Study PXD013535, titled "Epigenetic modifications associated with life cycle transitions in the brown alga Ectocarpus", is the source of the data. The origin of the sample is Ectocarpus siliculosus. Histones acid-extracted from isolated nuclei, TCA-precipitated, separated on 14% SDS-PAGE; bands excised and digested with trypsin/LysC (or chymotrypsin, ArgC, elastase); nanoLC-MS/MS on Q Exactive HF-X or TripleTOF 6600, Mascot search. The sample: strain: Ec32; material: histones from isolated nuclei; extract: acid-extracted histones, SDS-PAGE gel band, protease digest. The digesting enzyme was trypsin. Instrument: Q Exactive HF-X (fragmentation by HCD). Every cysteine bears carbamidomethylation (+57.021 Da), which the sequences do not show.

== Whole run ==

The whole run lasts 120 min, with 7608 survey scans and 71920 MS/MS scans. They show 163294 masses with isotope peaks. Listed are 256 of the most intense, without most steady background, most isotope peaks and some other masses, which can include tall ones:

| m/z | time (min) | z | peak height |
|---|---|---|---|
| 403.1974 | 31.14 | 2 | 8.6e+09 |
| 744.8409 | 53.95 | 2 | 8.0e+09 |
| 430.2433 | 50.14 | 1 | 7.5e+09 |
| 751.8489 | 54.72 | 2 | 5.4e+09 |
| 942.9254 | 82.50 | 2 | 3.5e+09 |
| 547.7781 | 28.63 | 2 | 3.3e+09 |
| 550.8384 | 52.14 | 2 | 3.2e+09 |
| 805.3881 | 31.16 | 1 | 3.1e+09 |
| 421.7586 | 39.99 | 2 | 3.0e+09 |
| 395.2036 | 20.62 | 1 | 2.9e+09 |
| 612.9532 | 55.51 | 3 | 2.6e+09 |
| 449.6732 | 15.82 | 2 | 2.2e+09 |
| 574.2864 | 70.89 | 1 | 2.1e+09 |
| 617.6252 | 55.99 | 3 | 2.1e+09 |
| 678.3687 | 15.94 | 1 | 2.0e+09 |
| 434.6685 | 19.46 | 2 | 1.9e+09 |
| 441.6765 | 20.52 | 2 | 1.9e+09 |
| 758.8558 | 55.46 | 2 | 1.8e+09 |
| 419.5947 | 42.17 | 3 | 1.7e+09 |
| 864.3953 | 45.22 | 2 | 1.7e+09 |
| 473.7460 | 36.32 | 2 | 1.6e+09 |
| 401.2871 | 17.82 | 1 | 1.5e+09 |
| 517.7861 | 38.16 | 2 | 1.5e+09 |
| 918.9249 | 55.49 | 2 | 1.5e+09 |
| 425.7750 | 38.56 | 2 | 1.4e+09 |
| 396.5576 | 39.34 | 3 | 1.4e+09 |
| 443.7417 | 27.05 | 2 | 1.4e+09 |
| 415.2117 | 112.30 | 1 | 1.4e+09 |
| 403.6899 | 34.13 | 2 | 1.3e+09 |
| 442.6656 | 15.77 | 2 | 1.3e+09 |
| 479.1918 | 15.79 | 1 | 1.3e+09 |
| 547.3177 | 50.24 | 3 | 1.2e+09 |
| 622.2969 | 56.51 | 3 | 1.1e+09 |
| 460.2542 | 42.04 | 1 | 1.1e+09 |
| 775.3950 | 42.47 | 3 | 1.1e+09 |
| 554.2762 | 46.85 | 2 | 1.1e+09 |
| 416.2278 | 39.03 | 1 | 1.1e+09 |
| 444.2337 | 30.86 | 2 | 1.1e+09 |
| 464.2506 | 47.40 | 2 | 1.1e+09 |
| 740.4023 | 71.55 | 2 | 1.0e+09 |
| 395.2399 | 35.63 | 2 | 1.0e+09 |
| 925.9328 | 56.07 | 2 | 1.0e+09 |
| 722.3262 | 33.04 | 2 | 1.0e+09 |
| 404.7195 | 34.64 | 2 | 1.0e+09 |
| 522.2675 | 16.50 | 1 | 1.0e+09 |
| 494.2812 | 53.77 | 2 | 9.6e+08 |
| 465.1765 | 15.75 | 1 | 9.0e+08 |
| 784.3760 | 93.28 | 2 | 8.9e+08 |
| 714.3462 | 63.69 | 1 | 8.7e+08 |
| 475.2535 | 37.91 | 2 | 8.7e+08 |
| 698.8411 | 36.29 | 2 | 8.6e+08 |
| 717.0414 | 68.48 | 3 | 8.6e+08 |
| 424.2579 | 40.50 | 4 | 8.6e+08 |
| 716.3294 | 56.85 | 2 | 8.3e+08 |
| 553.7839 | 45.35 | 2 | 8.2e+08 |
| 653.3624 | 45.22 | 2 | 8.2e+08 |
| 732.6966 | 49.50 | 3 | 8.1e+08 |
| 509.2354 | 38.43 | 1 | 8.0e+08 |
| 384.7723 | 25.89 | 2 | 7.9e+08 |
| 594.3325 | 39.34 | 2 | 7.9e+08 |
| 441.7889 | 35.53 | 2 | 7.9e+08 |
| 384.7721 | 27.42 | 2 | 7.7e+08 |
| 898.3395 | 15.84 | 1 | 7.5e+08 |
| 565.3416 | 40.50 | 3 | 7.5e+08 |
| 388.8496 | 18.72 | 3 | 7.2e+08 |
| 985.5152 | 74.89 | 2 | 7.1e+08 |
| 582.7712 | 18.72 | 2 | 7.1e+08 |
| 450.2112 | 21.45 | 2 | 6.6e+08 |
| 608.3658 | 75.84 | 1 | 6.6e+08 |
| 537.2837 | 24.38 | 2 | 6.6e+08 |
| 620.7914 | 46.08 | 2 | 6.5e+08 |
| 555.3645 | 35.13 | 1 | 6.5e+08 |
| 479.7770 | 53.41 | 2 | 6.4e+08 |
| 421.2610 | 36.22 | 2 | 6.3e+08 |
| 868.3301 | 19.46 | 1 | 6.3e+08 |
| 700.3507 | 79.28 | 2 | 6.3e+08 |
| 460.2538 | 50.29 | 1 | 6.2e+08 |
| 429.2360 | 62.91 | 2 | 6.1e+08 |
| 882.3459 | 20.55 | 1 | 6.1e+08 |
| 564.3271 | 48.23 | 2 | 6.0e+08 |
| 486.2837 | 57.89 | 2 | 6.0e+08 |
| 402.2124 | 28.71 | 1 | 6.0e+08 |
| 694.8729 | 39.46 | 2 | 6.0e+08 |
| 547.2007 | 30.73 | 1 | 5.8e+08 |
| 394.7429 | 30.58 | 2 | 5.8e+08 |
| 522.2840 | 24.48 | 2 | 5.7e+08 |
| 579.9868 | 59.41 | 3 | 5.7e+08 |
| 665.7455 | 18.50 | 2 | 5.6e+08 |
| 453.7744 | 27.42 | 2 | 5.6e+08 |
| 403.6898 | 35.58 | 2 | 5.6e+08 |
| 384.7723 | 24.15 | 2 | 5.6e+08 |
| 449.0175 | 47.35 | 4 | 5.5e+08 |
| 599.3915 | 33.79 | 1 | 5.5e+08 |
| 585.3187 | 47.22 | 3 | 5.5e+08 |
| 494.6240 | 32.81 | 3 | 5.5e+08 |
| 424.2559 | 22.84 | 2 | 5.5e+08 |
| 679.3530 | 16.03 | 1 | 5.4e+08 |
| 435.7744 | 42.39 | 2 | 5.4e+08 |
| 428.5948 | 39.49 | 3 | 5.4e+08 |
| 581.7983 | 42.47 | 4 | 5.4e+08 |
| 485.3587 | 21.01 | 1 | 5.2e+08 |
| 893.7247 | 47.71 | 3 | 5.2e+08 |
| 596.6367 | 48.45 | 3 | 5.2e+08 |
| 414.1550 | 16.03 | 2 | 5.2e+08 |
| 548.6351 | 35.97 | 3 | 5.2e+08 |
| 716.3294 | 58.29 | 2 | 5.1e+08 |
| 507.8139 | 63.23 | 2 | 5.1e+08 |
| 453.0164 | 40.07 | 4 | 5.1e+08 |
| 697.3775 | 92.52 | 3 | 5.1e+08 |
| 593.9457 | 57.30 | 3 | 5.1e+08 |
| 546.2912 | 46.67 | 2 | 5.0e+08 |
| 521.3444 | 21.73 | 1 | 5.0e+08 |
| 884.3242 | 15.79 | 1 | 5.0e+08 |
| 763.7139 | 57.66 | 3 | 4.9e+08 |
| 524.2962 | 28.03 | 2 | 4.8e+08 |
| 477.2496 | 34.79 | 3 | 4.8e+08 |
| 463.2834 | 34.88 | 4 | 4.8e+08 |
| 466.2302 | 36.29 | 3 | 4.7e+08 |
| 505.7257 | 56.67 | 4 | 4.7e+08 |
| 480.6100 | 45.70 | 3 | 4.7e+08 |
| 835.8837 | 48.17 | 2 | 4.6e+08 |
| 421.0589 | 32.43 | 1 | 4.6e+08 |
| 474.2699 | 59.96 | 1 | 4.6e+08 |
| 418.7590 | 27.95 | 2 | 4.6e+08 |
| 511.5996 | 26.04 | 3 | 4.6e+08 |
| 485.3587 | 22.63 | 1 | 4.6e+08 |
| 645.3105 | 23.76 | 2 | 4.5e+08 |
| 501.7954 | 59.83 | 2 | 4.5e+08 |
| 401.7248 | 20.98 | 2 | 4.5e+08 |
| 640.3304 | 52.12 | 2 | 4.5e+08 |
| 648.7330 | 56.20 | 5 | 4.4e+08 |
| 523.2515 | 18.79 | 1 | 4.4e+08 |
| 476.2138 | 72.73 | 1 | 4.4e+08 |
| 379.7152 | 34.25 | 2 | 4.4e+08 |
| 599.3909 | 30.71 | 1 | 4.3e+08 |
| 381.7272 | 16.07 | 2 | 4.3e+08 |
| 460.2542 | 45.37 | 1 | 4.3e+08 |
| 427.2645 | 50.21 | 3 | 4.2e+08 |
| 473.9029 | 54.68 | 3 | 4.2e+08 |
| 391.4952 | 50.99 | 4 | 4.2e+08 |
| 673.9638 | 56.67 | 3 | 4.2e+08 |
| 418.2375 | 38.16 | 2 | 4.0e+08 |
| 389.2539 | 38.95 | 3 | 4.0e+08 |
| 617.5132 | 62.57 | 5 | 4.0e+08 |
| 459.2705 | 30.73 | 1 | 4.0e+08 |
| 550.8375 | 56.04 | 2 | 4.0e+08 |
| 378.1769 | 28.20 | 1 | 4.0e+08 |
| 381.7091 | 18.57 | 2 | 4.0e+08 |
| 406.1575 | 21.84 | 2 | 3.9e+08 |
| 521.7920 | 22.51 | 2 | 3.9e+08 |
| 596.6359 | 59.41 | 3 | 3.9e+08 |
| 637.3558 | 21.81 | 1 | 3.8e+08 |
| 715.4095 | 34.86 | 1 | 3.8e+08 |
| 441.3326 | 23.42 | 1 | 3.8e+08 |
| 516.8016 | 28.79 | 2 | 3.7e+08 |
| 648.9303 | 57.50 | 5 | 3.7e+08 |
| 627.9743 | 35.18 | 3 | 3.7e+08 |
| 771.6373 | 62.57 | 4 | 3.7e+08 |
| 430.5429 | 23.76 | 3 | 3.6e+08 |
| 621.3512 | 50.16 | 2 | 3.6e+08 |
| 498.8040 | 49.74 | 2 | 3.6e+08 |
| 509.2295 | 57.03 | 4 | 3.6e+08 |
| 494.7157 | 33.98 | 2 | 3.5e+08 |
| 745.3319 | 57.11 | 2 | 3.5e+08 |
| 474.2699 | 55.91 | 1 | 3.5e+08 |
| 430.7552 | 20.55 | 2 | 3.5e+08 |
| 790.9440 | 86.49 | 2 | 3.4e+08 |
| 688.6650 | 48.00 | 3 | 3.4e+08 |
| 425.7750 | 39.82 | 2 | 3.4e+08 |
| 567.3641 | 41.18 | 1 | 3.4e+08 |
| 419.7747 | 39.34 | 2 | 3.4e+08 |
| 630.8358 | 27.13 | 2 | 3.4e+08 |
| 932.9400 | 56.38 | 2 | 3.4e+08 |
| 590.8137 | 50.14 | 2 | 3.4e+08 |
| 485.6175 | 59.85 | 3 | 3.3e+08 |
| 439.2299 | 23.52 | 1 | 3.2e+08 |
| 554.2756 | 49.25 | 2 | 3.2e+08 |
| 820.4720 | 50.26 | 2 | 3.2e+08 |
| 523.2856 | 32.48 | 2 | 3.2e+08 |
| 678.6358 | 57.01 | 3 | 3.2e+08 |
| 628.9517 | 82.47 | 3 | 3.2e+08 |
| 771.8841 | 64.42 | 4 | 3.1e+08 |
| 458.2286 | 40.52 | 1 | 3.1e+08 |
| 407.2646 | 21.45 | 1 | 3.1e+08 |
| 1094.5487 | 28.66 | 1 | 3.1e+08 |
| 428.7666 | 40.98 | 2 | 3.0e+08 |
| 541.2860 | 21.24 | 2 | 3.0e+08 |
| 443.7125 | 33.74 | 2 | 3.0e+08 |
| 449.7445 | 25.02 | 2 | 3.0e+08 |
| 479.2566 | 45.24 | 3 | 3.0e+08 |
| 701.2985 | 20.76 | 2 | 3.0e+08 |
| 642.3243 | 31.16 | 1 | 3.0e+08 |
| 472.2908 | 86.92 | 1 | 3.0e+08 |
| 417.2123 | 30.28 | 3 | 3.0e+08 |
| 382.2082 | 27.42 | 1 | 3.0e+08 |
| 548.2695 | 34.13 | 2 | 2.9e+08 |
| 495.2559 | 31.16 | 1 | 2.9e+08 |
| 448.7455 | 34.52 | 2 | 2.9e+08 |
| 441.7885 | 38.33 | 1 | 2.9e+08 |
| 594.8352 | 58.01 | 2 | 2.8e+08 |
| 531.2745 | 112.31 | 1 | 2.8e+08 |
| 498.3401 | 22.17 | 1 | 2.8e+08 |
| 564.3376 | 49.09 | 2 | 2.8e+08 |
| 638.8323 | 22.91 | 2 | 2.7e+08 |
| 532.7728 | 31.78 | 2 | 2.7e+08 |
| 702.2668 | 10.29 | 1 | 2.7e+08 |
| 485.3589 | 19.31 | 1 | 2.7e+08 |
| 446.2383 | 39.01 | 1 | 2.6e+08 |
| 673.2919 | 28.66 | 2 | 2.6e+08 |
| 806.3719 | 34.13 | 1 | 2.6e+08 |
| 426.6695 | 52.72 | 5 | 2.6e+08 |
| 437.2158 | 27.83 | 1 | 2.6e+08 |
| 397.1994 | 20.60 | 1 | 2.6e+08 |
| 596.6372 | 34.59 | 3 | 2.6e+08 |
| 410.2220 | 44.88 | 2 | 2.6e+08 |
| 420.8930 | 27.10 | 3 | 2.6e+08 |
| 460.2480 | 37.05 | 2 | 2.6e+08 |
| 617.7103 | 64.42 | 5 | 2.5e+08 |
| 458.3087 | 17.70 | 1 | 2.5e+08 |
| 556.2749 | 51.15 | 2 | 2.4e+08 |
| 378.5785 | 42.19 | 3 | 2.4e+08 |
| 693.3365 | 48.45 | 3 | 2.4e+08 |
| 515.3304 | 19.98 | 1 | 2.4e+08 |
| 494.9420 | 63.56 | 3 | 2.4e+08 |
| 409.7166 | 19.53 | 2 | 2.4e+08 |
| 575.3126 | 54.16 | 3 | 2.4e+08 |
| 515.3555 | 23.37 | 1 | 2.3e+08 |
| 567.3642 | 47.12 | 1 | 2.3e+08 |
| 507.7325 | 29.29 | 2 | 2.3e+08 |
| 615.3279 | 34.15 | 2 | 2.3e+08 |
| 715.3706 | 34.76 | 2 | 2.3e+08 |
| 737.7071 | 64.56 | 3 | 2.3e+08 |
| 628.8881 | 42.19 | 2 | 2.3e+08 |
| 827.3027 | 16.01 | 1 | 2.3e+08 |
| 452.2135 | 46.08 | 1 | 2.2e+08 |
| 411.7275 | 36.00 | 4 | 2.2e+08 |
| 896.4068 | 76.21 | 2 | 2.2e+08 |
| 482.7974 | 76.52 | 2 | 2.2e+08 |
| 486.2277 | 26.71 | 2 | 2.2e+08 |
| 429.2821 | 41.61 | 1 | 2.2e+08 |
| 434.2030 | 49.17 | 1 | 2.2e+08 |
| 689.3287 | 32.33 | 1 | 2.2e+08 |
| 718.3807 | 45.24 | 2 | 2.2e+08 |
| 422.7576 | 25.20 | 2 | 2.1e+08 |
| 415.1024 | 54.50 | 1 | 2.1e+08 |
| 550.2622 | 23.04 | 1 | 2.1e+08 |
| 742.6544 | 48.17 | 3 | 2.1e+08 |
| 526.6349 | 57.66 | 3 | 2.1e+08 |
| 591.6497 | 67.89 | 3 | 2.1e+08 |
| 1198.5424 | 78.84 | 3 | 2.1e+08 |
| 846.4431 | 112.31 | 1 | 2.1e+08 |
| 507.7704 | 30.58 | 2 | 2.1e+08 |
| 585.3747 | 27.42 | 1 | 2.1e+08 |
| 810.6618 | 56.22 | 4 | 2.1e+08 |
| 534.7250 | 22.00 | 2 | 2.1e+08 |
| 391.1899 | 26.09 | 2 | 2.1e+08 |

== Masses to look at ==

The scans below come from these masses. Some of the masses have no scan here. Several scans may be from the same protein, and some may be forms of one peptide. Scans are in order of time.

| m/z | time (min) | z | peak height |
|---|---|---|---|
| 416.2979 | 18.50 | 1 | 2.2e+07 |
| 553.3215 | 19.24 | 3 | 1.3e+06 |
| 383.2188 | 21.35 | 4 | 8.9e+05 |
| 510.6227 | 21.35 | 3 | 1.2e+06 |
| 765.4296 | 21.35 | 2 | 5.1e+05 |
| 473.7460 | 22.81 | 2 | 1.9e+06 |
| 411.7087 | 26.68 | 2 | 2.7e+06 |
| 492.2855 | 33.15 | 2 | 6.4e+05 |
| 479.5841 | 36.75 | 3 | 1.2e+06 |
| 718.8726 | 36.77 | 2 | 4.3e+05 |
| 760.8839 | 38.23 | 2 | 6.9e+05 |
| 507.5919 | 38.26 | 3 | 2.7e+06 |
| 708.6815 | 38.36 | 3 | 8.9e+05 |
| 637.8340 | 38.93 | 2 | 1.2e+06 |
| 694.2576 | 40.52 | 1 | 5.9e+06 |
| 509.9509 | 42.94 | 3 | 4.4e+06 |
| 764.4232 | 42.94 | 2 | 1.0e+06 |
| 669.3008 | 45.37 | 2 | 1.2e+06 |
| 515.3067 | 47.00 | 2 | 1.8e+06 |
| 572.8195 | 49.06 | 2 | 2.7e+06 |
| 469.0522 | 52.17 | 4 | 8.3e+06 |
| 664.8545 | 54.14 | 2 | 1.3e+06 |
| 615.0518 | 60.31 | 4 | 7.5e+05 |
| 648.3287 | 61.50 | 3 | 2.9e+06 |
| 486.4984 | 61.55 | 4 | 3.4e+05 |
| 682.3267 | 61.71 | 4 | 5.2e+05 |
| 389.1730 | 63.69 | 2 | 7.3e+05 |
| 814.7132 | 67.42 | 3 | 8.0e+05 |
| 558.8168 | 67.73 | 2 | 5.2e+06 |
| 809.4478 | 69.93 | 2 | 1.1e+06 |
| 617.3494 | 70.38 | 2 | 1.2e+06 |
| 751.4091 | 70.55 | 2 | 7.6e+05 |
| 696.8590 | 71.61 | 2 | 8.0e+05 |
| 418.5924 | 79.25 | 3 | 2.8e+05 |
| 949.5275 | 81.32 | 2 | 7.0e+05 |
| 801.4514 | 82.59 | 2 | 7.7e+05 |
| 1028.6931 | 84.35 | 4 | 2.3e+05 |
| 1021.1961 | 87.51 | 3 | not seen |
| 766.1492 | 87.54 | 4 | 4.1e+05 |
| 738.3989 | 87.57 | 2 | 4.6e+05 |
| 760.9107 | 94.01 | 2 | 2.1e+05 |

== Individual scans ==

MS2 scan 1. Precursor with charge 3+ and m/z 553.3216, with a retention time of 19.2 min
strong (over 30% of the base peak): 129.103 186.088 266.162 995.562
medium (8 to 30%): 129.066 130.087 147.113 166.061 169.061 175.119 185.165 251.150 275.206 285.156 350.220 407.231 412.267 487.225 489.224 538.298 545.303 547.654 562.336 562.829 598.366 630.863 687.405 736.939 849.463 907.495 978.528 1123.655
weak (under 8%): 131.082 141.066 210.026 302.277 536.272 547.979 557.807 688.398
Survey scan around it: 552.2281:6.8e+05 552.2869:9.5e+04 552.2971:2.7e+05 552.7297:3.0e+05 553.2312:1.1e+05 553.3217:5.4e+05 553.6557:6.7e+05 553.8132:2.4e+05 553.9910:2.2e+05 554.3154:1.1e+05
Marked peaks:
* 147.113 = y1
* 275.206 = y2
* 412.267 = y3
* 598.366 = y5
* 995.562 = y9
* 1123.655 = y10
* 562.336 = y10++
* 630.863 = y11++
* 687.405 = y12++
* 736.939 = y13++
* 186.088 = b2
* 285.156 = b3
* 129.103 = y1-H2O
* 130.087 = y1-NH3
* 978.528 = y9-NH3
* 169.061 = b2-NH3
* 251.150 = IH internal
* 266.162 = HK internal
* 350.220 = VIH internal
Peptide: GQVIHKPNSVSVHKK, probability 0.99
Source protein: Elongation factor Tu, chloroplastic (Tuf1, D8LDT2)

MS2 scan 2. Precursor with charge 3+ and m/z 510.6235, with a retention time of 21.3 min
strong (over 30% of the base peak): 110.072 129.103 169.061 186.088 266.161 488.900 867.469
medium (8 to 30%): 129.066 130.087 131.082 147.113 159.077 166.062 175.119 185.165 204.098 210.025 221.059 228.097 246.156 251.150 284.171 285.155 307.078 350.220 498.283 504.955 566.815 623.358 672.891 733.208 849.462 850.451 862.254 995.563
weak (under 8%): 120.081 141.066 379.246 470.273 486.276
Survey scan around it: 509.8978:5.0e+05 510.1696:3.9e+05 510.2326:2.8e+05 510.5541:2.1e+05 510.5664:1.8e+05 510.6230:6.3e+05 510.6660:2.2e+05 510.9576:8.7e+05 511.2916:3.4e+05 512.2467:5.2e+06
Relative to scan 1, this peptide measures about 128.09 Da lighter. The peaks in common include scan 1's b2, b3 and y1. Moved by the same mass, divided by the ion's charge: that scan's y3 to 284.171 (y2 here), y5 to 470.273 (y4 here), y9 to 867.469 (y8 here), y10 to 995.563 (y9 here), y10++ to 498.283 (y9++ here).
Marked peaks:
* 147.113 = y1
* 284.171 = y2
* 470.273 = y4
* 867.469 = y8
* 995.563 = y9
* 498.283 = y9++
* 566.815 = y10++
* 623.358 = y11++
* 672.891 = y12++
* 186.088 = b2
* 285.155 = b3
* 129.103 = y1-H2O
* 130.087 = y1-NH3
* 266.161 = y2-H2O
* 849.462 = y8-H2O
* 169.061 = b2-NH3
* 251.150 = IH internal
* 350.220 = VIH internal
* 379.246 = IHK internal
* 110.072 = immonium H
Peptide: GQVIHKPNSVSVHK, probability 0.99
Source protein: Elongation factor Tu, chloroplastic (Tuf1, D8LDT2)

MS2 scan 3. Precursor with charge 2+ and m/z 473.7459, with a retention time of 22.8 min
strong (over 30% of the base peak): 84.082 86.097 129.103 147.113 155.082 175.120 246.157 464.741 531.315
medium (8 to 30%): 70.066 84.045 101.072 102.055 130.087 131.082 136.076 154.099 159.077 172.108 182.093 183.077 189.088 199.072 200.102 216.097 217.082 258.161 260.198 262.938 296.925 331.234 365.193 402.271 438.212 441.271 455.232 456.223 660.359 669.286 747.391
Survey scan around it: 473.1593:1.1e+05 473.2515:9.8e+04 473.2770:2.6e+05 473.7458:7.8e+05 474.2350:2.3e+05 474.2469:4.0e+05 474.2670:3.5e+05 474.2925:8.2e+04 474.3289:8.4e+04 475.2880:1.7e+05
Marked peaks:
* 147.113 = y1
* 260.198 = y2
* 331.234 = y3
* 402.271 = y4
* 531.315 = y5
* 660.359 = y6
* 747.391 = y7
* 200.102 = b2
* 129.103 = y1-H2O
* 130.087 = y1-NH3
* 365.193 = y7-H2O++
* 182.093 = b2-H2O
* 183.077 = b2-NH3
* 669.286 = b7-H2O
* 101.072 = a1
* 172.108 = a2
* 464.741 = prec-H2O++
* 131.082 = AS-CO internal
* 159.077 = AS internal
* 189.088 = SE-CO internal
* 199.072 = SE-H2O internal
* 217.082 = SE internal
* 84.045 = immonium E-H2O
* 84.082 = immonium K-NH3
* 86.097 = immonium L/I
* 102.055 = immonium E
Peptide: QASEEAALK, probability 0.99
Source protein: Mitochondrial import inner membrane translocase subunit TIM16 homolog (TIM16, D7FSN0)

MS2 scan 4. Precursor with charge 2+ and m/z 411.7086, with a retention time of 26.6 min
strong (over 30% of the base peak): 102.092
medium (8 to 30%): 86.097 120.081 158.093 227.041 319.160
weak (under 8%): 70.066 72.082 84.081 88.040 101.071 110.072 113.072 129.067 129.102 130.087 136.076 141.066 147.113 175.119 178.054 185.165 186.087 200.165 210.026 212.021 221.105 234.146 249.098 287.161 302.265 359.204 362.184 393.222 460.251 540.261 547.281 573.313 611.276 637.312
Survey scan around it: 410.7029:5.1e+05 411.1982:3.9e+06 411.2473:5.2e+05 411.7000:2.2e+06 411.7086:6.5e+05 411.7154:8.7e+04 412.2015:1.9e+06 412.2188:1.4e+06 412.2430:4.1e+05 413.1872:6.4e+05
Marked peaks:
* 175.119 = y1
* 359.204 = y3
* 460.251 = y4
* 547.281 = y5
* 129.067 = b2
* 158.093 = y1-NH3
* 101.071 = a2
* 70.066 = immonium P
* 120.081 = immonium F
Peptide: GAFSTPSR, probability 0.85
Source protein: Apyrase family protein (Esi_0055_0091, D7G4A7)

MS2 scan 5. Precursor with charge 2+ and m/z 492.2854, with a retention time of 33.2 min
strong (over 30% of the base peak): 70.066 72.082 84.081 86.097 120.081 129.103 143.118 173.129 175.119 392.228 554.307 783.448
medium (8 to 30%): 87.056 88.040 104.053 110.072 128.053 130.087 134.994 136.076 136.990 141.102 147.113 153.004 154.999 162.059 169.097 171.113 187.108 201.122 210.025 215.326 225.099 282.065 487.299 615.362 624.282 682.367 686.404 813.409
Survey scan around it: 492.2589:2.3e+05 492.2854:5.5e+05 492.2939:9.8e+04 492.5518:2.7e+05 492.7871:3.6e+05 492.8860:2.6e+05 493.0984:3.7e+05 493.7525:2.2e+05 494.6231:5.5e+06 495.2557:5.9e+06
Marked peaks:
* 175.119 = y1
* 487.299 = y4
* 615.362 = y5
* 783.448 = y7
* 392.228 = y7++
* 201.122 = b2
* 173.129 = a2
* 70.066 = immonium P
* 86.097 = immonium L/I
Peptide: SIPAQQALR, probability 0.99
Source protein: KRR-R motif-containing protein 1 (Esi_0021_0005, D7FR23)

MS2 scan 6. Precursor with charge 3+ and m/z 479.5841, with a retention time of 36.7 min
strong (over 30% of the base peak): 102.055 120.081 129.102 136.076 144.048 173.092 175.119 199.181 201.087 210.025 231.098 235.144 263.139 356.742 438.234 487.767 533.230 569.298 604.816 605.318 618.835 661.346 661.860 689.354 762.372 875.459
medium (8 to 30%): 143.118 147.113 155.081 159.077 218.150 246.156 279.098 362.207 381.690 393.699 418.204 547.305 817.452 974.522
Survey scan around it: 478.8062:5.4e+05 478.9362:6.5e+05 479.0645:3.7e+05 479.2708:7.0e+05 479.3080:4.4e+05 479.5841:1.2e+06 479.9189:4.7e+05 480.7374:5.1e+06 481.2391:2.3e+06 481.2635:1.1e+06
Marked peaks:
* 175.119 = y1
* 418.204 = y4
* 533.230 = y5
* 762.372 = y7
* 381.690 = y7++
* 875.459 = y8
* 438.234 = y8++
* 974.522 = y9
* 487.767 = y9++
* 569.298 = y10++
* 618.835 = y11++
* 201.087 = b2
* 173.092 = a2
* 235.144 = VY-CO internal
* 263.139 = VY internal
* 362.207 = VYV internal
* 102.055 = immonium E
* 136.076 = immonium Y
Peptide: AEVYVLTKDEGGR, probability 0.99
Source protein: Elongation factor Tu, chloroplastic (Tuf1, D8LDT2)

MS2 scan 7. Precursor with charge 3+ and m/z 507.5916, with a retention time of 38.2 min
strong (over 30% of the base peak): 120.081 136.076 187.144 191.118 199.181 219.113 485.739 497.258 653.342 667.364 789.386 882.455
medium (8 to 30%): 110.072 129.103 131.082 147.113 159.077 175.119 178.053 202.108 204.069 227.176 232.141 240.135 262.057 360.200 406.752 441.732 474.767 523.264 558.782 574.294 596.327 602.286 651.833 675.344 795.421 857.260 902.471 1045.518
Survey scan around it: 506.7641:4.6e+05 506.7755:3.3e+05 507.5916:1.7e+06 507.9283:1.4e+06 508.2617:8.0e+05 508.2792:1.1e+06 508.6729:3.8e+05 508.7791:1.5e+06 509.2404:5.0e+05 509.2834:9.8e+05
Marked peaks:
* 175.119 = y1
* 360.200 = y3
* 497.258 = y4
* 596.327 = y5
* 667.364 = y6
* 795.421 = y7
* 882.455 = y8
* 441.732 = y8++
* 1045.518 = y9
* 523.264 = y9++
* 558.782 = y10++
* 651.833 = y12++
* 219.113 = b2
* 191.118 = a2
* 131.082 = SA-CO internal
* 159.077 = SA internal
* 110.072 = immonium H
* 120.081 = immonium F
* 136.076 = immonium Y
Peptide: AFVSAYSQAVHNAR, probability 0.99
Source protein: Mitochondrial import inner membrane translocase subunit TIM16 homolog (TIM16, D7FSN0)
Looks chimeric with: ILNTNIDGR (2+), giving b2 227.176, y2 232.141, y5 574.294, y6 675.344, y7 789.386, y8 902.471

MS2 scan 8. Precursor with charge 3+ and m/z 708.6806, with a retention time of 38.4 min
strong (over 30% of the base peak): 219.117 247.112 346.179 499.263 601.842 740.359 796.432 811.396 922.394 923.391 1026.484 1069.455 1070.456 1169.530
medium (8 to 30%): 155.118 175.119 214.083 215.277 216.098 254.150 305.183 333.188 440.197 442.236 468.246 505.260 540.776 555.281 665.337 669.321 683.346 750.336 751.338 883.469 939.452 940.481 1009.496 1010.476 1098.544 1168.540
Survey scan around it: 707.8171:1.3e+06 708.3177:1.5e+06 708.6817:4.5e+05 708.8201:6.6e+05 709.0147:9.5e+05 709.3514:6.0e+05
Marked peaks: none
Peptide: no confident match

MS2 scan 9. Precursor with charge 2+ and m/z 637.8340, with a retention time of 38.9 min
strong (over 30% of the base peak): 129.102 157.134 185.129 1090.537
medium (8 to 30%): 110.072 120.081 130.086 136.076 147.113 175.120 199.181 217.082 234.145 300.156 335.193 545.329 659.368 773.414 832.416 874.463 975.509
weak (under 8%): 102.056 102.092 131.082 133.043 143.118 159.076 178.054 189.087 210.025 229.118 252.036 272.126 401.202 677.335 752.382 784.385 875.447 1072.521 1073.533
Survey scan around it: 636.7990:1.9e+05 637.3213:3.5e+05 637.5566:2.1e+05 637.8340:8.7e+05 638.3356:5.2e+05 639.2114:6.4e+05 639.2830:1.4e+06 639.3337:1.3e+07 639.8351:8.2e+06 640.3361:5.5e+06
Marked peaks:
* 147.113 = y1
* 234.145 = y2
* 335.193 = y3
* 545.329 = y5
* 659.368 = y6
* 773.414 = y7
* 874.463 = y8
* 975.509 = y9
* 1090.537 = y10
* 185.129 = b2
* 300.156 = b3
* 401.202 = b4
* 129.102 = y1-H2O
* 130.086 = y1-NH3
* 1072.521 = y10-H2O
* 157.134 = a2
* 189.087 = TS internal
* 217.082 = DT internal
* 229.118 = LD internal
* 1073.533 = y10-H2O 13C
Peptide: ALDTTNNPITSK, probability 0.99
Source protein: Translation initiation factor IF-3 (Esi_0070_0072, D8LS76)

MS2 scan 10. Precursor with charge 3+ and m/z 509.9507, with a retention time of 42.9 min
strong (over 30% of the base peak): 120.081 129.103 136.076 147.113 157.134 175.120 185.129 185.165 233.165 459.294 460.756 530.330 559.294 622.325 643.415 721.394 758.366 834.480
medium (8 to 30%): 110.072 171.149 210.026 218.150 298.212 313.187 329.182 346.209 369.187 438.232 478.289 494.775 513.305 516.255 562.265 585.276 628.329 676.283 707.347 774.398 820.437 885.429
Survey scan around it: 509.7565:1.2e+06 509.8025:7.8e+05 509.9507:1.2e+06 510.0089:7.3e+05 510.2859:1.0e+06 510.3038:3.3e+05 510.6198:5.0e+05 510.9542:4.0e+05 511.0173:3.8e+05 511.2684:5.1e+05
Marked peaks:
* 147.113 = y1
* 218.150 = y2
* 346.209 = y3
* 459.294 = y4
* 530.330 = y5
* 643.415 = y6
* 329.182 = b3
* 513.305 = b5
* 628.329 = b6
* 885.429 = b8
* 129.103 = y1-H2O
* 298.212 = LAL internal
* 313.187 = QLA internal
Peptide: AKEALDEQLALQAK, probability 0.99
Source protein: Mitochondrial import inner membrane translocase subunit TIM16 homolog (TIM16, D7FSN0)

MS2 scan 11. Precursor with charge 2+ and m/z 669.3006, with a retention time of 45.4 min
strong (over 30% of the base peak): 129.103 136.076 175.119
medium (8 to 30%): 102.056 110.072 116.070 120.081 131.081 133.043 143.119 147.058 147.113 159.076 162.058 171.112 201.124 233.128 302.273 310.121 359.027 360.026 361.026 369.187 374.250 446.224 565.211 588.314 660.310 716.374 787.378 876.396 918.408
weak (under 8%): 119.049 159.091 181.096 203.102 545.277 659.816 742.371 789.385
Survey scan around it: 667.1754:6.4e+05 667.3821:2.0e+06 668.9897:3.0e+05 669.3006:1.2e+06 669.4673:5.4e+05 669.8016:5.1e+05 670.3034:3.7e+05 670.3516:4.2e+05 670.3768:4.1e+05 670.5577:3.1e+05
Marked peaks: none
Peptide: not identified

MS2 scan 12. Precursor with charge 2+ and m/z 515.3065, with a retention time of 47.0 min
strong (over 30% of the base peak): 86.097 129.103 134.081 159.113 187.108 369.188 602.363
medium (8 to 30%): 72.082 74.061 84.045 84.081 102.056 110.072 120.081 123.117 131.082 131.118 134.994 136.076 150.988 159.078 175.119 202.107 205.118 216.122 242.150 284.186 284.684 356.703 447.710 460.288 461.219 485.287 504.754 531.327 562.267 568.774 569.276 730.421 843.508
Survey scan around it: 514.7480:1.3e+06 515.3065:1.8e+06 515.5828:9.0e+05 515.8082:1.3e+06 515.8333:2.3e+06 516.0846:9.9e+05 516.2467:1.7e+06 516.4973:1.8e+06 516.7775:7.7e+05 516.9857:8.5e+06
Marked peaks:
* 175.119 = y1
* 460.288 = y4
* 531.327 = y5
* 602.363 = y6
* 730.421 = y7
* 843.508 = y8
* 187.108 = b2
* 159.113 = a2
* 242.150 = LQ internal
* 72.082 = immonium V
* 74.061 = immonium T
* 84.045 = immonium Q-NH3
* 86.097 = immonium L/I
Peptide: SVLQAAALTR, probability 0.99
Source protein: Apyrase family protein (Esi_0055_0091, D7G4A7)

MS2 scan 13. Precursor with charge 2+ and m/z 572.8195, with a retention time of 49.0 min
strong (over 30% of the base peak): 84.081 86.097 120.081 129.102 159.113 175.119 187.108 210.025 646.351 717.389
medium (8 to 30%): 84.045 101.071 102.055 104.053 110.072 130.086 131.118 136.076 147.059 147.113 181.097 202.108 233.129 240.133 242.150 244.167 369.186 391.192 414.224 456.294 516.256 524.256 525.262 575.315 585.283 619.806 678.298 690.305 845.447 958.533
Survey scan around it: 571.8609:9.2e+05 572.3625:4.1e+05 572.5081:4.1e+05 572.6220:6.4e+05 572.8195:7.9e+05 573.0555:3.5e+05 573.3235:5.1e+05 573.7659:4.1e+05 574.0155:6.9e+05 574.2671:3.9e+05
Compared with scan 12, the neutral mass is about 115.03 Da heavier. The peaks in common include that scan's b2. Shifted by that mass: scan 12's y4 to 575.315 (y5 here), y5 to 646.351 (y6 here), y6 to 717.389 (y7 here), y7 to 845.447 (y8 here), y8 to 958.533 (y9 here).
Marked peaks:
* 391.192 = y3
* 575.315 = y5
* 646.351 = y6
* 717.389 = y7
* 845.447 = y8
* 958.533 = y9
* 187.108 = b2
* 414.224 = y8-H2O++
* 159.113 = a2
* 84.045 = immonium Q-NH3
* 86.097 = immonium L/I
* 101.071 = immonium Q
Peptide: SVLQAAALTRD, probability 0.99
Source protein: Apyrase family protein (Esi_0055_0091, D7G4A7)

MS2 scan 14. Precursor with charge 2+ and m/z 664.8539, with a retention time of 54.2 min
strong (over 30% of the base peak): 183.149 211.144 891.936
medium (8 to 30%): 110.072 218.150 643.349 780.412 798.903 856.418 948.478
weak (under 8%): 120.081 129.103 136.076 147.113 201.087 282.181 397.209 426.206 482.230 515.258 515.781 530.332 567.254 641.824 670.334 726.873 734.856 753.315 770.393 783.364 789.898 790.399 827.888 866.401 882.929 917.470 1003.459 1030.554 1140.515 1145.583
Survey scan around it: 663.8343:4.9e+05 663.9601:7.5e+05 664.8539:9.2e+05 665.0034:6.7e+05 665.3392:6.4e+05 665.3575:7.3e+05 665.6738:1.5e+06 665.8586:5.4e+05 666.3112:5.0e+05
Relative to scan 10, the neutral mass is about 199.14 Da lighter. Recurring here: scan 10's y1, y2 and y5.
Marked peaks:
* 147.113 = y1
* 218.150 = y2
* 530.332 = y5
* 201.087 = b2
* 129.103 = y1-H2O
Peptide: EALDEQLALQAK, probability 0.50
Source protein: Mitochondrial import inner membrane translocase subunit TIM16 homolog (TIM16, D7FSN0), if the peptide is right

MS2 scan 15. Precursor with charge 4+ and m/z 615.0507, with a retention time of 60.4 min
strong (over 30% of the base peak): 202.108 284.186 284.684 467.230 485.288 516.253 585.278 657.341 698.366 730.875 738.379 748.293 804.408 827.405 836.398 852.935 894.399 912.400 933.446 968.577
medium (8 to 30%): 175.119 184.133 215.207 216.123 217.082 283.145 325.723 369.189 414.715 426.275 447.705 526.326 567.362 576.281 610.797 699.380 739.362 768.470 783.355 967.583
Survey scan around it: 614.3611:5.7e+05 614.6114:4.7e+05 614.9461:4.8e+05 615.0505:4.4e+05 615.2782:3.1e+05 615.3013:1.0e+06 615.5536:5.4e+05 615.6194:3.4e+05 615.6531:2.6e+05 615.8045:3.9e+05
Marked peaks:
* 175.119 = y1
* 657.341 = y10++
* 730.875 = y11++
* 804.408 = y12++
* 852.935 = y13++
* 738.379 = y18+++
* 217.082 = a2
* 610.797 = prec-NH3++++
Peptide: DEGGRHTPFFSNYRPQFFVR, probability 0.90
Source protein: Elongation factor Tu, chloroplastic (Tuf1, D8LDT2)

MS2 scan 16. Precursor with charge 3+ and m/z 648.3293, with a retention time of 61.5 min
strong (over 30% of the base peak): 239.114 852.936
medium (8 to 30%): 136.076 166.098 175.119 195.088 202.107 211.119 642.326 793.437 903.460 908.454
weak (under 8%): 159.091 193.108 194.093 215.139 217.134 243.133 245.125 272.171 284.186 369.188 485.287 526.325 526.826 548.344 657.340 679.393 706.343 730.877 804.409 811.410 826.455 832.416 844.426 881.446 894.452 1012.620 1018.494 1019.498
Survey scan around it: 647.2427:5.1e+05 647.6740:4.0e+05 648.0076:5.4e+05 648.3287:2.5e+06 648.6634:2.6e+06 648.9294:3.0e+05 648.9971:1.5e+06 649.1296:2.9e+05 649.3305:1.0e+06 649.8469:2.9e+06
Relative to scan 15, this peptide measures about 514.21 Da lighter. The peaks in common include scan 15's y1, y10++, y11++, y12++ and y13++.
Marked peaks:
* 175.119 = y1
* 793.437 = y6
* 657.340 = y10++
* 730.877 = y11++
* 804.409 = y12++
* 852.936 = y13++
* 903.460 = y14++
* 239.114 = b2
* 844.426 = y13-NH3++
* 894.452 = y14-H2O++
* 211.119 = a2
* 642.326 = prec-H2O+++
* 136.076 = immonium Y
Peptide: HTPFFSNYRPQFFVR, probability 0.99
Source protein: Elongation factor Tu, chloroplastic (Tuf1, D8LDT2)

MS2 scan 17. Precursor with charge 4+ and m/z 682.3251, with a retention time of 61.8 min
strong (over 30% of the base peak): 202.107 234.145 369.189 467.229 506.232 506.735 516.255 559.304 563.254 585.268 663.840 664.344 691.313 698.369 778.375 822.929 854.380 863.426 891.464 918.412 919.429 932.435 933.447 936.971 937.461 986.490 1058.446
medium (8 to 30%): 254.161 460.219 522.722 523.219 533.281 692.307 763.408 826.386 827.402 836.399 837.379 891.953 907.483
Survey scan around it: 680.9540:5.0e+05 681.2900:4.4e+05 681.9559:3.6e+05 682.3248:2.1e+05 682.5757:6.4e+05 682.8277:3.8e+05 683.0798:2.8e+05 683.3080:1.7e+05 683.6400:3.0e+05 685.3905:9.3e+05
Marked peaks:
* 234.145 = y2
* 986.490 = y9
* 663.840 = y12++
* 778.375 = y14++
* 863.426 = y16++
* 936.971 = y17++
* 563.254 = b4
* 691.313 = b5
* 854.380 = b6
* 692.307 = b11-NH3++
* 826.386 = a6
* 664.344 = y12++ 13C
Peptide: QRYDQYFGINDPDKGGSFYLQSK, probability 0.90
Source protein: Mitochondrial import inner membrane translocase subunit TIM16 homolog (TIM16, D7FSN0)

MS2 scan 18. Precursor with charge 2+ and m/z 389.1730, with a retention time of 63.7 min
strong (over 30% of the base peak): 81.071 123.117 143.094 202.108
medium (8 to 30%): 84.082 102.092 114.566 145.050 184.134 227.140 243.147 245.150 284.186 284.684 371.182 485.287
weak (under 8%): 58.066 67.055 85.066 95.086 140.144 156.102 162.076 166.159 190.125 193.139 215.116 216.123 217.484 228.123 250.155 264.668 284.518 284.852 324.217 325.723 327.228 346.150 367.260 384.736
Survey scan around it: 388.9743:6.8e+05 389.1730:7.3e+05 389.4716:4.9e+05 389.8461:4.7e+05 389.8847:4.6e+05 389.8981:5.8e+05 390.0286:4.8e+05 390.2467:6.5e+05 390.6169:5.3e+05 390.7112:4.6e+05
Marked peaks: none
Peptide: not identified

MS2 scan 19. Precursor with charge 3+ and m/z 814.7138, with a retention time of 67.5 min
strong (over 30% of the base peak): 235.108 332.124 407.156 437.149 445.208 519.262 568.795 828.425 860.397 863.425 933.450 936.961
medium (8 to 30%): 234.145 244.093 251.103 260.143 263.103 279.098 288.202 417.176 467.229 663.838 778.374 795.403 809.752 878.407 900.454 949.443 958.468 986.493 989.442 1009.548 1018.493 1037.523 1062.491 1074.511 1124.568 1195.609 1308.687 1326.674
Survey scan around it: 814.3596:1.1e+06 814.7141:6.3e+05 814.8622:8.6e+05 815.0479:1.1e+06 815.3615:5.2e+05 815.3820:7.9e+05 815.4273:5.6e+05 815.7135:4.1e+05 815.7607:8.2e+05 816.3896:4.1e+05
Relative to scan 17, this peptide measures about 284.15 Da lighter. Recurring here: that scan's y2, y9, y12++, y14++, y16++ and y17++. Shifted by that mass: that scan's b4 to 279.098 (b2 here), b5 to 407.156 (b3 here).
Marked peaks:
* 234.145 = y2
* 986.493 = y9
* 1326.674 = y12
* 663.838 = y12++
* 778.374 = y14++
* 863.425 = y16++
* 936.961 = y17++
* 1018.493 = y18++
* 279.098 = b2
* 407.156 = b3
* 251.103 = a2
Peptide: YDQYFGINDPDKGGSFYLQSK, probability 0.90
Source protein: Mitochondrial import inner membrane translocase subunit TIM16 homolog (TIM16, D7FSN0)

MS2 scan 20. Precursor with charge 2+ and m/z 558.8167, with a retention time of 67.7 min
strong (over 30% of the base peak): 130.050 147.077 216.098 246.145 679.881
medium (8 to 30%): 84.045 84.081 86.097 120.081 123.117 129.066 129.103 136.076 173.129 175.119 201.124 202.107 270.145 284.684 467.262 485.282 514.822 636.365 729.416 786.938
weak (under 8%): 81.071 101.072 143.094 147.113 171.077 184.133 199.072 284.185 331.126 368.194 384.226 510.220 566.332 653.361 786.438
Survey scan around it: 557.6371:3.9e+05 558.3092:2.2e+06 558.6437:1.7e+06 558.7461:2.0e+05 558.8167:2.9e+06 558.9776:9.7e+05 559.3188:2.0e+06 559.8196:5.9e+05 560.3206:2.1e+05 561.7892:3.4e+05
Marked peaks:
* 147.077 = y1
* 246.145 = y2
* 201.124 = b2
* 129.066 = y1-H2O
* 130.050 = y1-NH3
* 368.194 = b5-H2O
* 467.262 = b6-H2O
* 566.332 = b7-H2O
* 653.361 = b8-H2O
* 173.129 = a2
* 84.045 = immonium Q-NH3
* 86.097 = immonium L/I
* 101.072 = immonium Q
Peptide: TVGAGVVSSIVQ, probability 0.90
Source protein: Elongation factor Tu, chloroplastic (Tuf1, D8LDT2)

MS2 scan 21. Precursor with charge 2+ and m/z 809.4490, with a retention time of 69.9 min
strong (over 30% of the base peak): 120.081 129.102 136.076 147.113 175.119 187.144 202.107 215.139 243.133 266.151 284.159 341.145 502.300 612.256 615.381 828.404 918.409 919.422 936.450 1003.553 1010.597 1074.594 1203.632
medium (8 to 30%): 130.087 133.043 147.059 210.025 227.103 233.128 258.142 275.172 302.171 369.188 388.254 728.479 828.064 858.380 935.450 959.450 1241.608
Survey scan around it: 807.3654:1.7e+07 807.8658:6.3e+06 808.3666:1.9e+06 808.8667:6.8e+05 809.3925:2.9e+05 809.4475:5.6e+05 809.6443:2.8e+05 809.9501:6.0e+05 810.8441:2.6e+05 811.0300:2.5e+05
Marked peaks:
* 147.113 = y1
* 275.172 = y2
* 388.254 = y3
* 502.300 = y4
* 615.381 = y5
* 728.479 = y6
* 1003.553 = y8
* 1074.594 = y9
* 1203.632 = y10
* 302.171 = b3
* 129.102 = y1-H2O
* 130.087 = y1-NH3
* 258.142 = y2-NH3
* 1010.597 = y9-CH4SO
* 284.159 = b3-H2O
Peptide: LSTLEAM[Oxidation]QILNLQK, probability 0.99
Source protein: Mitochondrial import inner membrane translocase subunit TIM16 homolog (TIM16, D7FSN0)

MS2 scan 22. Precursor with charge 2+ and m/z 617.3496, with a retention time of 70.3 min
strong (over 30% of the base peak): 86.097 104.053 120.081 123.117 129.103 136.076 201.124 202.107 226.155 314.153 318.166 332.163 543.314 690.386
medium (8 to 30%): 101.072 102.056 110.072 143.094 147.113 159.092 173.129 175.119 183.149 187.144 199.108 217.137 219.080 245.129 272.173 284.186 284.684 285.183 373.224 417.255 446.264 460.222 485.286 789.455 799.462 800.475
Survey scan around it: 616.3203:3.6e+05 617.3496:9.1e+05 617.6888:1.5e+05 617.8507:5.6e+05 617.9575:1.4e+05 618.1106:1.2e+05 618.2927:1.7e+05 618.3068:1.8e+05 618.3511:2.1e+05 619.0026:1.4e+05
Marked peaks:
* 318.166 = y3
* 446.264 = y4
* 543.314 = y5
* 690.386 = y6
* 789.455 = y7
* 201.124 = b2
* 332.163 = b3
* 102.056 = y1-H2O
* 314.153 = b3-H2O
* 173.129 = a2
* 199.108 = PT internal
* 219.080 = SM internal
* 226.155 = PK internal
* 245.129 = FP internal
* 373.224 = FPK internal
* 86.097 = immonium L/I
* 104.053 = immonium M
* 120.081 = immonium F
Peptide: LSMIVFPKPTT, probability 0.99
Source protein: Translation initiation factor IF-3 (Esi_0070_0072, D8LS76)

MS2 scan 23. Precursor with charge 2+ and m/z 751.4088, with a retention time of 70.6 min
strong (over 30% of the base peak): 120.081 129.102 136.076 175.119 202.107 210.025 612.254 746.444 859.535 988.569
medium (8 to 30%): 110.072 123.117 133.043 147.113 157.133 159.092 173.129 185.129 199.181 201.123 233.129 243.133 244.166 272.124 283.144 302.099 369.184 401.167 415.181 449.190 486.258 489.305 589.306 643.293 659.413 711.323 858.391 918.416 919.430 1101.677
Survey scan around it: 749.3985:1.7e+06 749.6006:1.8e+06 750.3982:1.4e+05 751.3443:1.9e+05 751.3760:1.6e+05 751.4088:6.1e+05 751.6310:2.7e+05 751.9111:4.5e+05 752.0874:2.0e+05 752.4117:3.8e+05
Marked peaks:
* 147.113 = y1
* 489.305 = y5
* 659.413 = y7
* 746.444 = y8
* 859.535 = y9
* 988.569 = y10
* 272.124 = b3
* 401.167 = b4
* 643.293 = b6
* 129.102 = a2
* 302.099 = GDE internal
* 415.181 = GDEL internal
Peptide: VGDELEISGIGSVVK, probability 0.99
Source protein: Elongation factor Tu, chloroplastic (Tuf1, D8LDT2)

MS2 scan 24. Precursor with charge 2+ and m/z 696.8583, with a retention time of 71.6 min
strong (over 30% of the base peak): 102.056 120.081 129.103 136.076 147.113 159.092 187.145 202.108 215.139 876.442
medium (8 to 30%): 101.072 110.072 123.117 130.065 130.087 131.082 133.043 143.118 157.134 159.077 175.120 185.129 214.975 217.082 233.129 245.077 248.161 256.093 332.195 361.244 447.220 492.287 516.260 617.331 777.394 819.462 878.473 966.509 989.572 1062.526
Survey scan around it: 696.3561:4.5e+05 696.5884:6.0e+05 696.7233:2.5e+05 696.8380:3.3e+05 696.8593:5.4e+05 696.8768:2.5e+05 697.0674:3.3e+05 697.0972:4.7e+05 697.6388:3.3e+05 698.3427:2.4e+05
Marked peaks:
* 147.113 = y1
* 248.161 = y2
* 361.244 = y3
* 492.287 = y4
* 819.462 = y7
* 989.572 = y9
* 617.331 = y11++
* 159.077 = b2
* 129.103 = y1-H2O
* 130.087 = y1-NH3
* 256.093 = b3-H2O
* 131.082 = a2
* 102.056 = immonium E
Peptide: ASDEGLDLVMITK with an M+1 precursor, probability 0.99
Source protein: Translation initiation factor IF-3 (Esi_0070_0072, D8LS76)

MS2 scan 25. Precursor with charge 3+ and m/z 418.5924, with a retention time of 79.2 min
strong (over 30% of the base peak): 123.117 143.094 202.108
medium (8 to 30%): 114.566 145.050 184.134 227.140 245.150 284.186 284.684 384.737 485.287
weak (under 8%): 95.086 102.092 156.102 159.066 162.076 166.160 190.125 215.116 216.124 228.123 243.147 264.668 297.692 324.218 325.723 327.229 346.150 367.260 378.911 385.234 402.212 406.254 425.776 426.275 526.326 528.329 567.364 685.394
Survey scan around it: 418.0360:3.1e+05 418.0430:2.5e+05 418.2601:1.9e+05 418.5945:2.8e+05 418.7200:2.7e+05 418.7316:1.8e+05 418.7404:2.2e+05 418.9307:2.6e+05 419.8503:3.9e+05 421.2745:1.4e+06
Marked peaks: none
Peptide: not identified

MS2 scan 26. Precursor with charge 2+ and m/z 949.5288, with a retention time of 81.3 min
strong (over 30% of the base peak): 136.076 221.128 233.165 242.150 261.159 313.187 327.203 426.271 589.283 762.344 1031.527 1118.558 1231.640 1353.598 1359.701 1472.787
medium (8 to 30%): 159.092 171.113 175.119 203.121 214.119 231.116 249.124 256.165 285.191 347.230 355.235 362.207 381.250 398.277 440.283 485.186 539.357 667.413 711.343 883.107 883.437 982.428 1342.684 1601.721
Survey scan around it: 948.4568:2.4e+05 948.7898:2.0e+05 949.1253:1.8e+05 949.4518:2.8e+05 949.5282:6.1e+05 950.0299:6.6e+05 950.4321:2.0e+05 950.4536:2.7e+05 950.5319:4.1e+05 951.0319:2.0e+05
Marked peaks:
* 347.230 = y3
* 1031.527 = y9
* 1118.558 = y10
* 1231.640 = y11
* 1359.701 = y12
* 1472.787 = y13
* 171.113 = b2
* 242.150 = b3
* 313.187 = b4
* 426.271 = b5
* 539.357 = b6
* 667.413 = b7
* 1342.684 = y12-NH3
* 285.191 = a4
* 398.277 = a5
* 214.119 = AAA internal
* 256.165 = AAL internal
* 327.203 = AAAL internal
* 355.235 = LLQ internal
* 485.186 = PEEE internal
Peptide: VAAALLQLSPEEESILSK, probability 0.99
Source protein: NADH dehydrogenase [ubiquinone] 1 alpha subcomplex assembly factor 3 (Esi_0289_0041, D7FV73)

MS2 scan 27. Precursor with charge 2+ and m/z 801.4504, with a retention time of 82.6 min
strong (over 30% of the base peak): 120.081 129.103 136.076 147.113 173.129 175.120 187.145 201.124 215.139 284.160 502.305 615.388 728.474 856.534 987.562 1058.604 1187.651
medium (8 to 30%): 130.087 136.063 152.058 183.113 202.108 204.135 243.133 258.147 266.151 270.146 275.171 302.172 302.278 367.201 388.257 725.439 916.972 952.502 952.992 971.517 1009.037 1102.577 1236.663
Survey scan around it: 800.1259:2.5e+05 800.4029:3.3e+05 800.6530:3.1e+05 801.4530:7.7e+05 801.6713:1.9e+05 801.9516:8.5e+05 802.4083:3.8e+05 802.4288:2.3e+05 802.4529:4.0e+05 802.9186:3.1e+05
Against scan 21, the neutral mass is about 16.00 Da lighter. The peaks in common include scan 21's b3, y1, y2, y3, y4, y5 and y6. Moved by the same mass: that scan's y8 to 987.562, y9 to 1058.604, y10 to 1187.651.
Marked peaks:
* 147.113 = y1
* 275.171 = y2
* 388.257 = y3
* 502.305 = y4
* 615.388 = y5
* 728.474 = y6
* 856.534 = y7
* 987.562 = y8
* 1058.604 = y9
* 1187.651 = y10
* 201.124 = b2
* 302.172 = b3
* 129.103 = y1-H2O
* 130.087 = y1-NH3
* 258.147 = y2-NH3
* 183.113 = b2-H2O
* 284.160 = b3-H2O
* 173.129 = a2
* 187.145 = TL-CO internal
* 215.139 = TL internal
* 243.133 = LE internal
Peptide: LSTLEAMQILNLQK, probability 0.99
Source protein: Mitochondrial import inner membrane translocase subunit TIM16 homolog (TIM16, D7FSN0)

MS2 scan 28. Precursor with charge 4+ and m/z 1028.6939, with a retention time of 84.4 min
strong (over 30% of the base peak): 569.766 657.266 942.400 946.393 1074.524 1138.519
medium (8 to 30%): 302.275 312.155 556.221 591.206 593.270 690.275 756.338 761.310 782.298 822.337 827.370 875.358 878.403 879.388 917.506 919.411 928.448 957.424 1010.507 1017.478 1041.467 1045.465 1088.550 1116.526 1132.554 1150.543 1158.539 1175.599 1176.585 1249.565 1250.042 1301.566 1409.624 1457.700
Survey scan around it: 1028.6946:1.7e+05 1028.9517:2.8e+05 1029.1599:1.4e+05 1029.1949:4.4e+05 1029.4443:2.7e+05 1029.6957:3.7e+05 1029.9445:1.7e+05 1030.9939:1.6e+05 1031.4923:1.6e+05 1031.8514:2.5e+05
Marked peaks: none
Peptide: no peptide assigned

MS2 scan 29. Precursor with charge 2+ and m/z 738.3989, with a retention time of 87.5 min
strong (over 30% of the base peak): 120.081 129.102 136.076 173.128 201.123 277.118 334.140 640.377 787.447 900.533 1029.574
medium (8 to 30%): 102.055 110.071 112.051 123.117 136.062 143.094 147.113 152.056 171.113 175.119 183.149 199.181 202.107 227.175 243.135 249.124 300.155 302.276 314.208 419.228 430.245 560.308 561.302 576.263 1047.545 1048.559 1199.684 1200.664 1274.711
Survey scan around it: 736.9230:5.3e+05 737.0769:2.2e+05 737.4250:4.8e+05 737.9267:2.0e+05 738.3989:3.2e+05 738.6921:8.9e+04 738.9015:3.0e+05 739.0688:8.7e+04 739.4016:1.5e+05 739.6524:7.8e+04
Marked peaks:
* 175.119 = y1
* 430.245 = y4
* 640.377 = y6
* 787.447 = y7
* 900.533 = y8
* 1029.574 = y9
* 1199.684 = y11
* 277.118 = b2
* 334.140 = b3
* 576.263 = b5
* 249.124 = a2
* 171.113 = GL internal
* 243.135 = LE internal
* 300.155 = EGL internal
* 102.055 = immonium E
* 120.081 = immonium F
Peptide: FEGLEIFPIPASR, probability 0.99
Source protein: Apyrase family protein (Esi_0055_0091, D7G4A7)

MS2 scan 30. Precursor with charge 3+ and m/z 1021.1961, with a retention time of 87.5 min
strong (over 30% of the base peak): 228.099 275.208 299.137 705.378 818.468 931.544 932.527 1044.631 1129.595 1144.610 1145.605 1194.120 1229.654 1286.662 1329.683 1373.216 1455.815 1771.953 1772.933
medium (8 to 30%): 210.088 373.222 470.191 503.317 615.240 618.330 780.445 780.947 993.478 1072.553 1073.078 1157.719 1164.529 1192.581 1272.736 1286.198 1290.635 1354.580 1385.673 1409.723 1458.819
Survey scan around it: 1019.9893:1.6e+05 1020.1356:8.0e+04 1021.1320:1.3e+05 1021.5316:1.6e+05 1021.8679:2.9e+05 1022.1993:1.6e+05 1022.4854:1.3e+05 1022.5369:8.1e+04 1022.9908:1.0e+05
Marked peaks:
* 275.208 = y2
* 503.317 = y4
* 705.378 = y6
* 818.468 = y7
* 931.544 = y8
* 1044.631 = y9
* 1157.719 = y10
* 1272.736 = y11
* 1458.819 = y12
* 780.445 = y13++
* 1771.953 = y15
* 1129.595 = y20++
* 1194.120 = y21++
* 1229.654 = y22++
* 1286.198 = y23++
* 1329.683 = y24++
* 1373.216 = y25++
* 1290.635 = b14
* 228.099 = b3-H2O
* 299.137 = b4-H2O
* 1385.673 = b27-NH3++
* 373.222 = PFK internal
* 615.240 = PDTWD internal
* 780.947 = y13++ 13C
Peptide: GSTASSLAEGGPFKPDTWDILLISDLDKK, probability 0.99
Source protein: Apyrase family protein (Esi_0055_0091, D7G4A7)

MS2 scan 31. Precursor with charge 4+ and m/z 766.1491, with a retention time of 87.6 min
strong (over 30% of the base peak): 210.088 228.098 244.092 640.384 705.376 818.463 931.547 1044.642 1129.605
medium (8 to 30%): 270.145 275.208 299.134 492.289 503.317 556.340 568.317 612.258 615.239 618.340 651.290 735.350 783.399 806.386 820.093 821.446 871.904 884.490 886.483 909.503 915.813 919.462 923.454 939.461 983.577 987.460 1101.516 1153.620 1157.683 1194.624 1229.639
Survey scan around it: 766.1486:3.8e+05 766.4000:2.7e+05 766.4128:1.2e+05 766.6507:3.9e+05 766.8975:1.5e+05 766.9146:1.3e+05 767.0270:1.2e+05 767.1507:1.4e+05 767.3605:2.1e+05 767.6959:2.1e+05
Same neutral mass as scan 30, in a different charge state and at about the same time. Recurring here: scan 30's y2, y4, y6, y7, y8, y9, y20++ and y22++.
Marked peaks:
* 275.208 = y2
* 503.317 = y4
* 618.340 = y5
* 705.376 = y6
* 818.463 = y7
* 931.547 = y8
* 1044.642 = y9
* 886.483 = y15++
* 1129.605 = y20++
* 1229.639 = y22++
* 820.093 = y22+++
* 915.813 = y25+++
* 228.098 = b3-H2O
* 299.134 = b4-H2O
* 244.092 = EGG internal
* 615.239 = PDTWD internal
Peptide: GSTASSLAEGGPFKPDTWDILLISDLDKK, probability 0.90
Source protein: Apyrase family protein (Esi_0055_0091, D7G4A7)

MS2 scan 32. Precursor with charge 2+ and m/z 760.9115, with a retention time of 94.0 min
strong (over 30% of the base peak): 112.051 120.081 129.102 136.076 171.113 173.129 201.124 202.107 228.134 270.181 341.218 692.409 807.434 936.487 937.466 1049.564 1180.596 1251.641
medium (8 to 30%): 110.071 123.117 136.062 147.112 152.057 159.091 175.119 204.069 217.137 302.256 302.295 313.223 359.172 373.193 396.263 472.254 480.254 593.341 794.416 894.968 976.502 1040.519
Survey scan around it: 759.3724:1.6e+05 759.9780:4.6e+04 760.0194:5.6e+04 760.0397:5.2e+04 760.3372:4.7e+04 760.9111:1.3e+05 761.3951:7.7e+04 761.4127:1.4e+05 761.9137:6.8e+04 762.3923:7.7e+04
Marked peaks:
* 175.119 = y1
* 480.254 = y4
* 593.341 = y5
* 692.409 = y6
* 807.434 = y7
* 936.487 = y8
* 1049.564 = y9
* 1180.596 = y10
* 1251.641 = y11
* 171.113 = b2
* 270.181 = b3
* 341.218 = b4
* 472.254 = b5
* 313.223 = a4
* 228.134 = GVA internal
* 359.172 = GVAM internal
* 120.081 = immonium F
Peptide: LGVAMIEDVITFGR, probability 0.99
Source protein: SAM domain-containing protein (Esi_0110_0088, D7FHT5)

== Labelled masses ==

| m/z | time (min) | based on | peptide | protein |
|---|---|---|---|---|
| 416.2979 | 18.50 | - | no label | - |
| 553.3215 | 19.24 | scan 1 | GQVIHKPNSVSVHKK | Tuf1 |
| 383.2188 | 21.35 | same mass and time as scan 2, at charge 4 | GQVIHKPNSVSVHK | Tuf1 |
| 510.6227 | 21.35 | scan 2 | GQVIHKPNSVSVHK | Tuf1 |
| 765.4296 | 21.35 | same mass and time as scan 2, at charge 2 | GQVIHKPNSVSVHK | Tuf1 |
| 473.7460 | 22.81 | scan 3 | QASEEAALK | TIM16 |
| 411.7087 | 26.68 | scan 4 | GAFSTPSR | Apyrase family protein (D7G4A7) |
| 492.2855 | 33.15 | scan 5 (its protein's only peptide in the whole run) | SIPAQQALR | KRR-R motif-containing protein 1 (D7FR23) (rests on one peptide) |
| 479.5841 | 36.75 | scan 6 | AEVYVLTKDEGGR | Tuf1 |
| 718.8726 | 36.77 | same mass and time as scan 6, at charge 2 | AEVYVLTKDEGGR | Tuf1 |
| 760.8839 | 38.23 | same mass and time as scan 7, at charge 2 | AFVSAYSQAVHNAR | TIM16 |
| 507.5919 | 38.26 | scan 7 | AFVSAYSQAVHNAR | TIM16 |
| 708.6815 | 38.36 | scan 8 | no label | - |
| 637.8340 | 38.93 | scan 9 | ALDTTNNPITSK | Translation initiation factor IF-3 (D8LS76) |
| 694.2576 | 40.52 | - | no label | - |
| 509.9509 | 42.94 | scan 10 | AKEALDEQLALQAK | TIM16 |
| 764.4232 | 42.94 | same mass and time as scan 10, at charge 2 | AKEALDEQLALQAK | TIM16 |
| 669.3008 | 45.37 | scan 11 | no label | - |
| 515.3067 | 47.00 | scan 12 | SVLQAAALTR | Apyrase family protein (D7G4A7) |
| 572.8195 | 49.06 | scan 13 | SVLQAAALTRD | Apyrase family protein (D7G4A7) |
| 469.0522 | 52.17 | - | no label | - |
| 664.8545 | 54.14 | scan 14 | EALDEQLALQAK (uncertain) | TIM16, if the peptide is right |
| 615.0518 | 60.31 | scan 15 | DEGGRHTPFFSNYRPQFFVR | Tuf1 |
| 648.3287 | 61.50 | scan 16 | HTPFFSNYRPQFFVR | Tuf1 |
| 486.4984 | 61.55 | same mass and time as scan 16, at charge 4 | HTPFFSNYRPQFFVR | Tuf1 |
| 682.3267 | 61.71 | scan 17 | QRYDQYFGINDPDKGGSFYLQSK | TIM16 |
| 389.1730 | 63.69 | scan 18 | no label | - |
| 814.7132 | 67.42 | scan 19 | YDQYFGINDPDKGGSFYLQSK | TIM16 |
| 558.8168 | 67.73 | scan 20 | TVGAGVVSSIVQ | Tuf1 |
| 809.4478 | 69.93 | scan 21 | LSTLEAM[Oxidation]QILNLQK | TIM16 |
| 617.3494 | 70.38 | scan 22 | LSMIVFPKPTT | Translation initiation factor IF-3 (D8LS76) |
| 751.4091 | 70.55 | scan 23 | VGDELEISGIGSVVK | Tuf1 |
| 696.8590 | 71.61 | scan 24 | ASDEGLDLVMITK with an M+1 precursor | Translation initiation factor IF-3 (D8LS76) |
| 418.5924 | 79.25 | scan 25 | no label | - |
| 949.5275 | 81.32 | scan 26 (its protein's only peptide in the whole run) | VAAALLQLSPEEESILSK | NADH dehydrogenase [ubiquinone] 1 alpha subcomplex assembly factor 3 (D7FV73) (rests on one peptide) |
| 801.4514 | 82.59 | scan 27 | LSTLEAMQILNLQK | TIM16 |
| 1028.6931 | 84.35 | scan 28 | no label | - |
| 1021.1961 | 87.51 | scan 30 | GSTASSLAEGGPFKPDTWDILLISDLDKK | Apyrase family protein (D7G4A7) |
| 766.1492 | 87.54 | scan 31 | GSTASSLAEGGPFKPDTWDILLISDLDKK | Apyrase family protein (D7G4A7) |
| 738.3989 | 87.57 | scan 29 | FEGLEIFPIPASR | Apyrase family protein (D7G4A7) |
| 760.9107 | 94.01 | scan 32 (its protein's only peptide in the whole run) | LGVAMIEDVITFGR | SAM domain-containing protein (D7FHT5) (rests on one peptide) |

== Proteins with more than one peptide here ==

- Scans 1, 2, 6, 15, 16, 20 and 23: 7 peptides of Elongation factor Tu, chloroplastic (Tuf1, D8LDT2). These scans cover residues 290-304, 341-355, 358-385 and 434-445 of its 445 residues.
- Scans 3, 7, 10, 17, 19, 21 and 27: 6 peptides of Mitochondrial import inner membrane translocase subunit TIM16 homolog (TIM16, D7FSN0). These scans cover residues 23-36, 52-65, 75-97 and 101-123 of its 155 residues. Scan 14 may belong here too.
- Scans 4, 12, 13, 29, 30 and 31: 5 peptides of Apyrase family protein (Esi_0055_0091, D7G4A7). These scans cover residues 10-17, 64-92, 104-114 and 378-390 of its 401 residues.
- Scans 9, 22 and 24: 3 peptides of Translation initiation factor IF-3 (Esi_0070_0072, D8LS76). These scans cover residues 92-103, 156-168 and 278-288 of its 288 residues.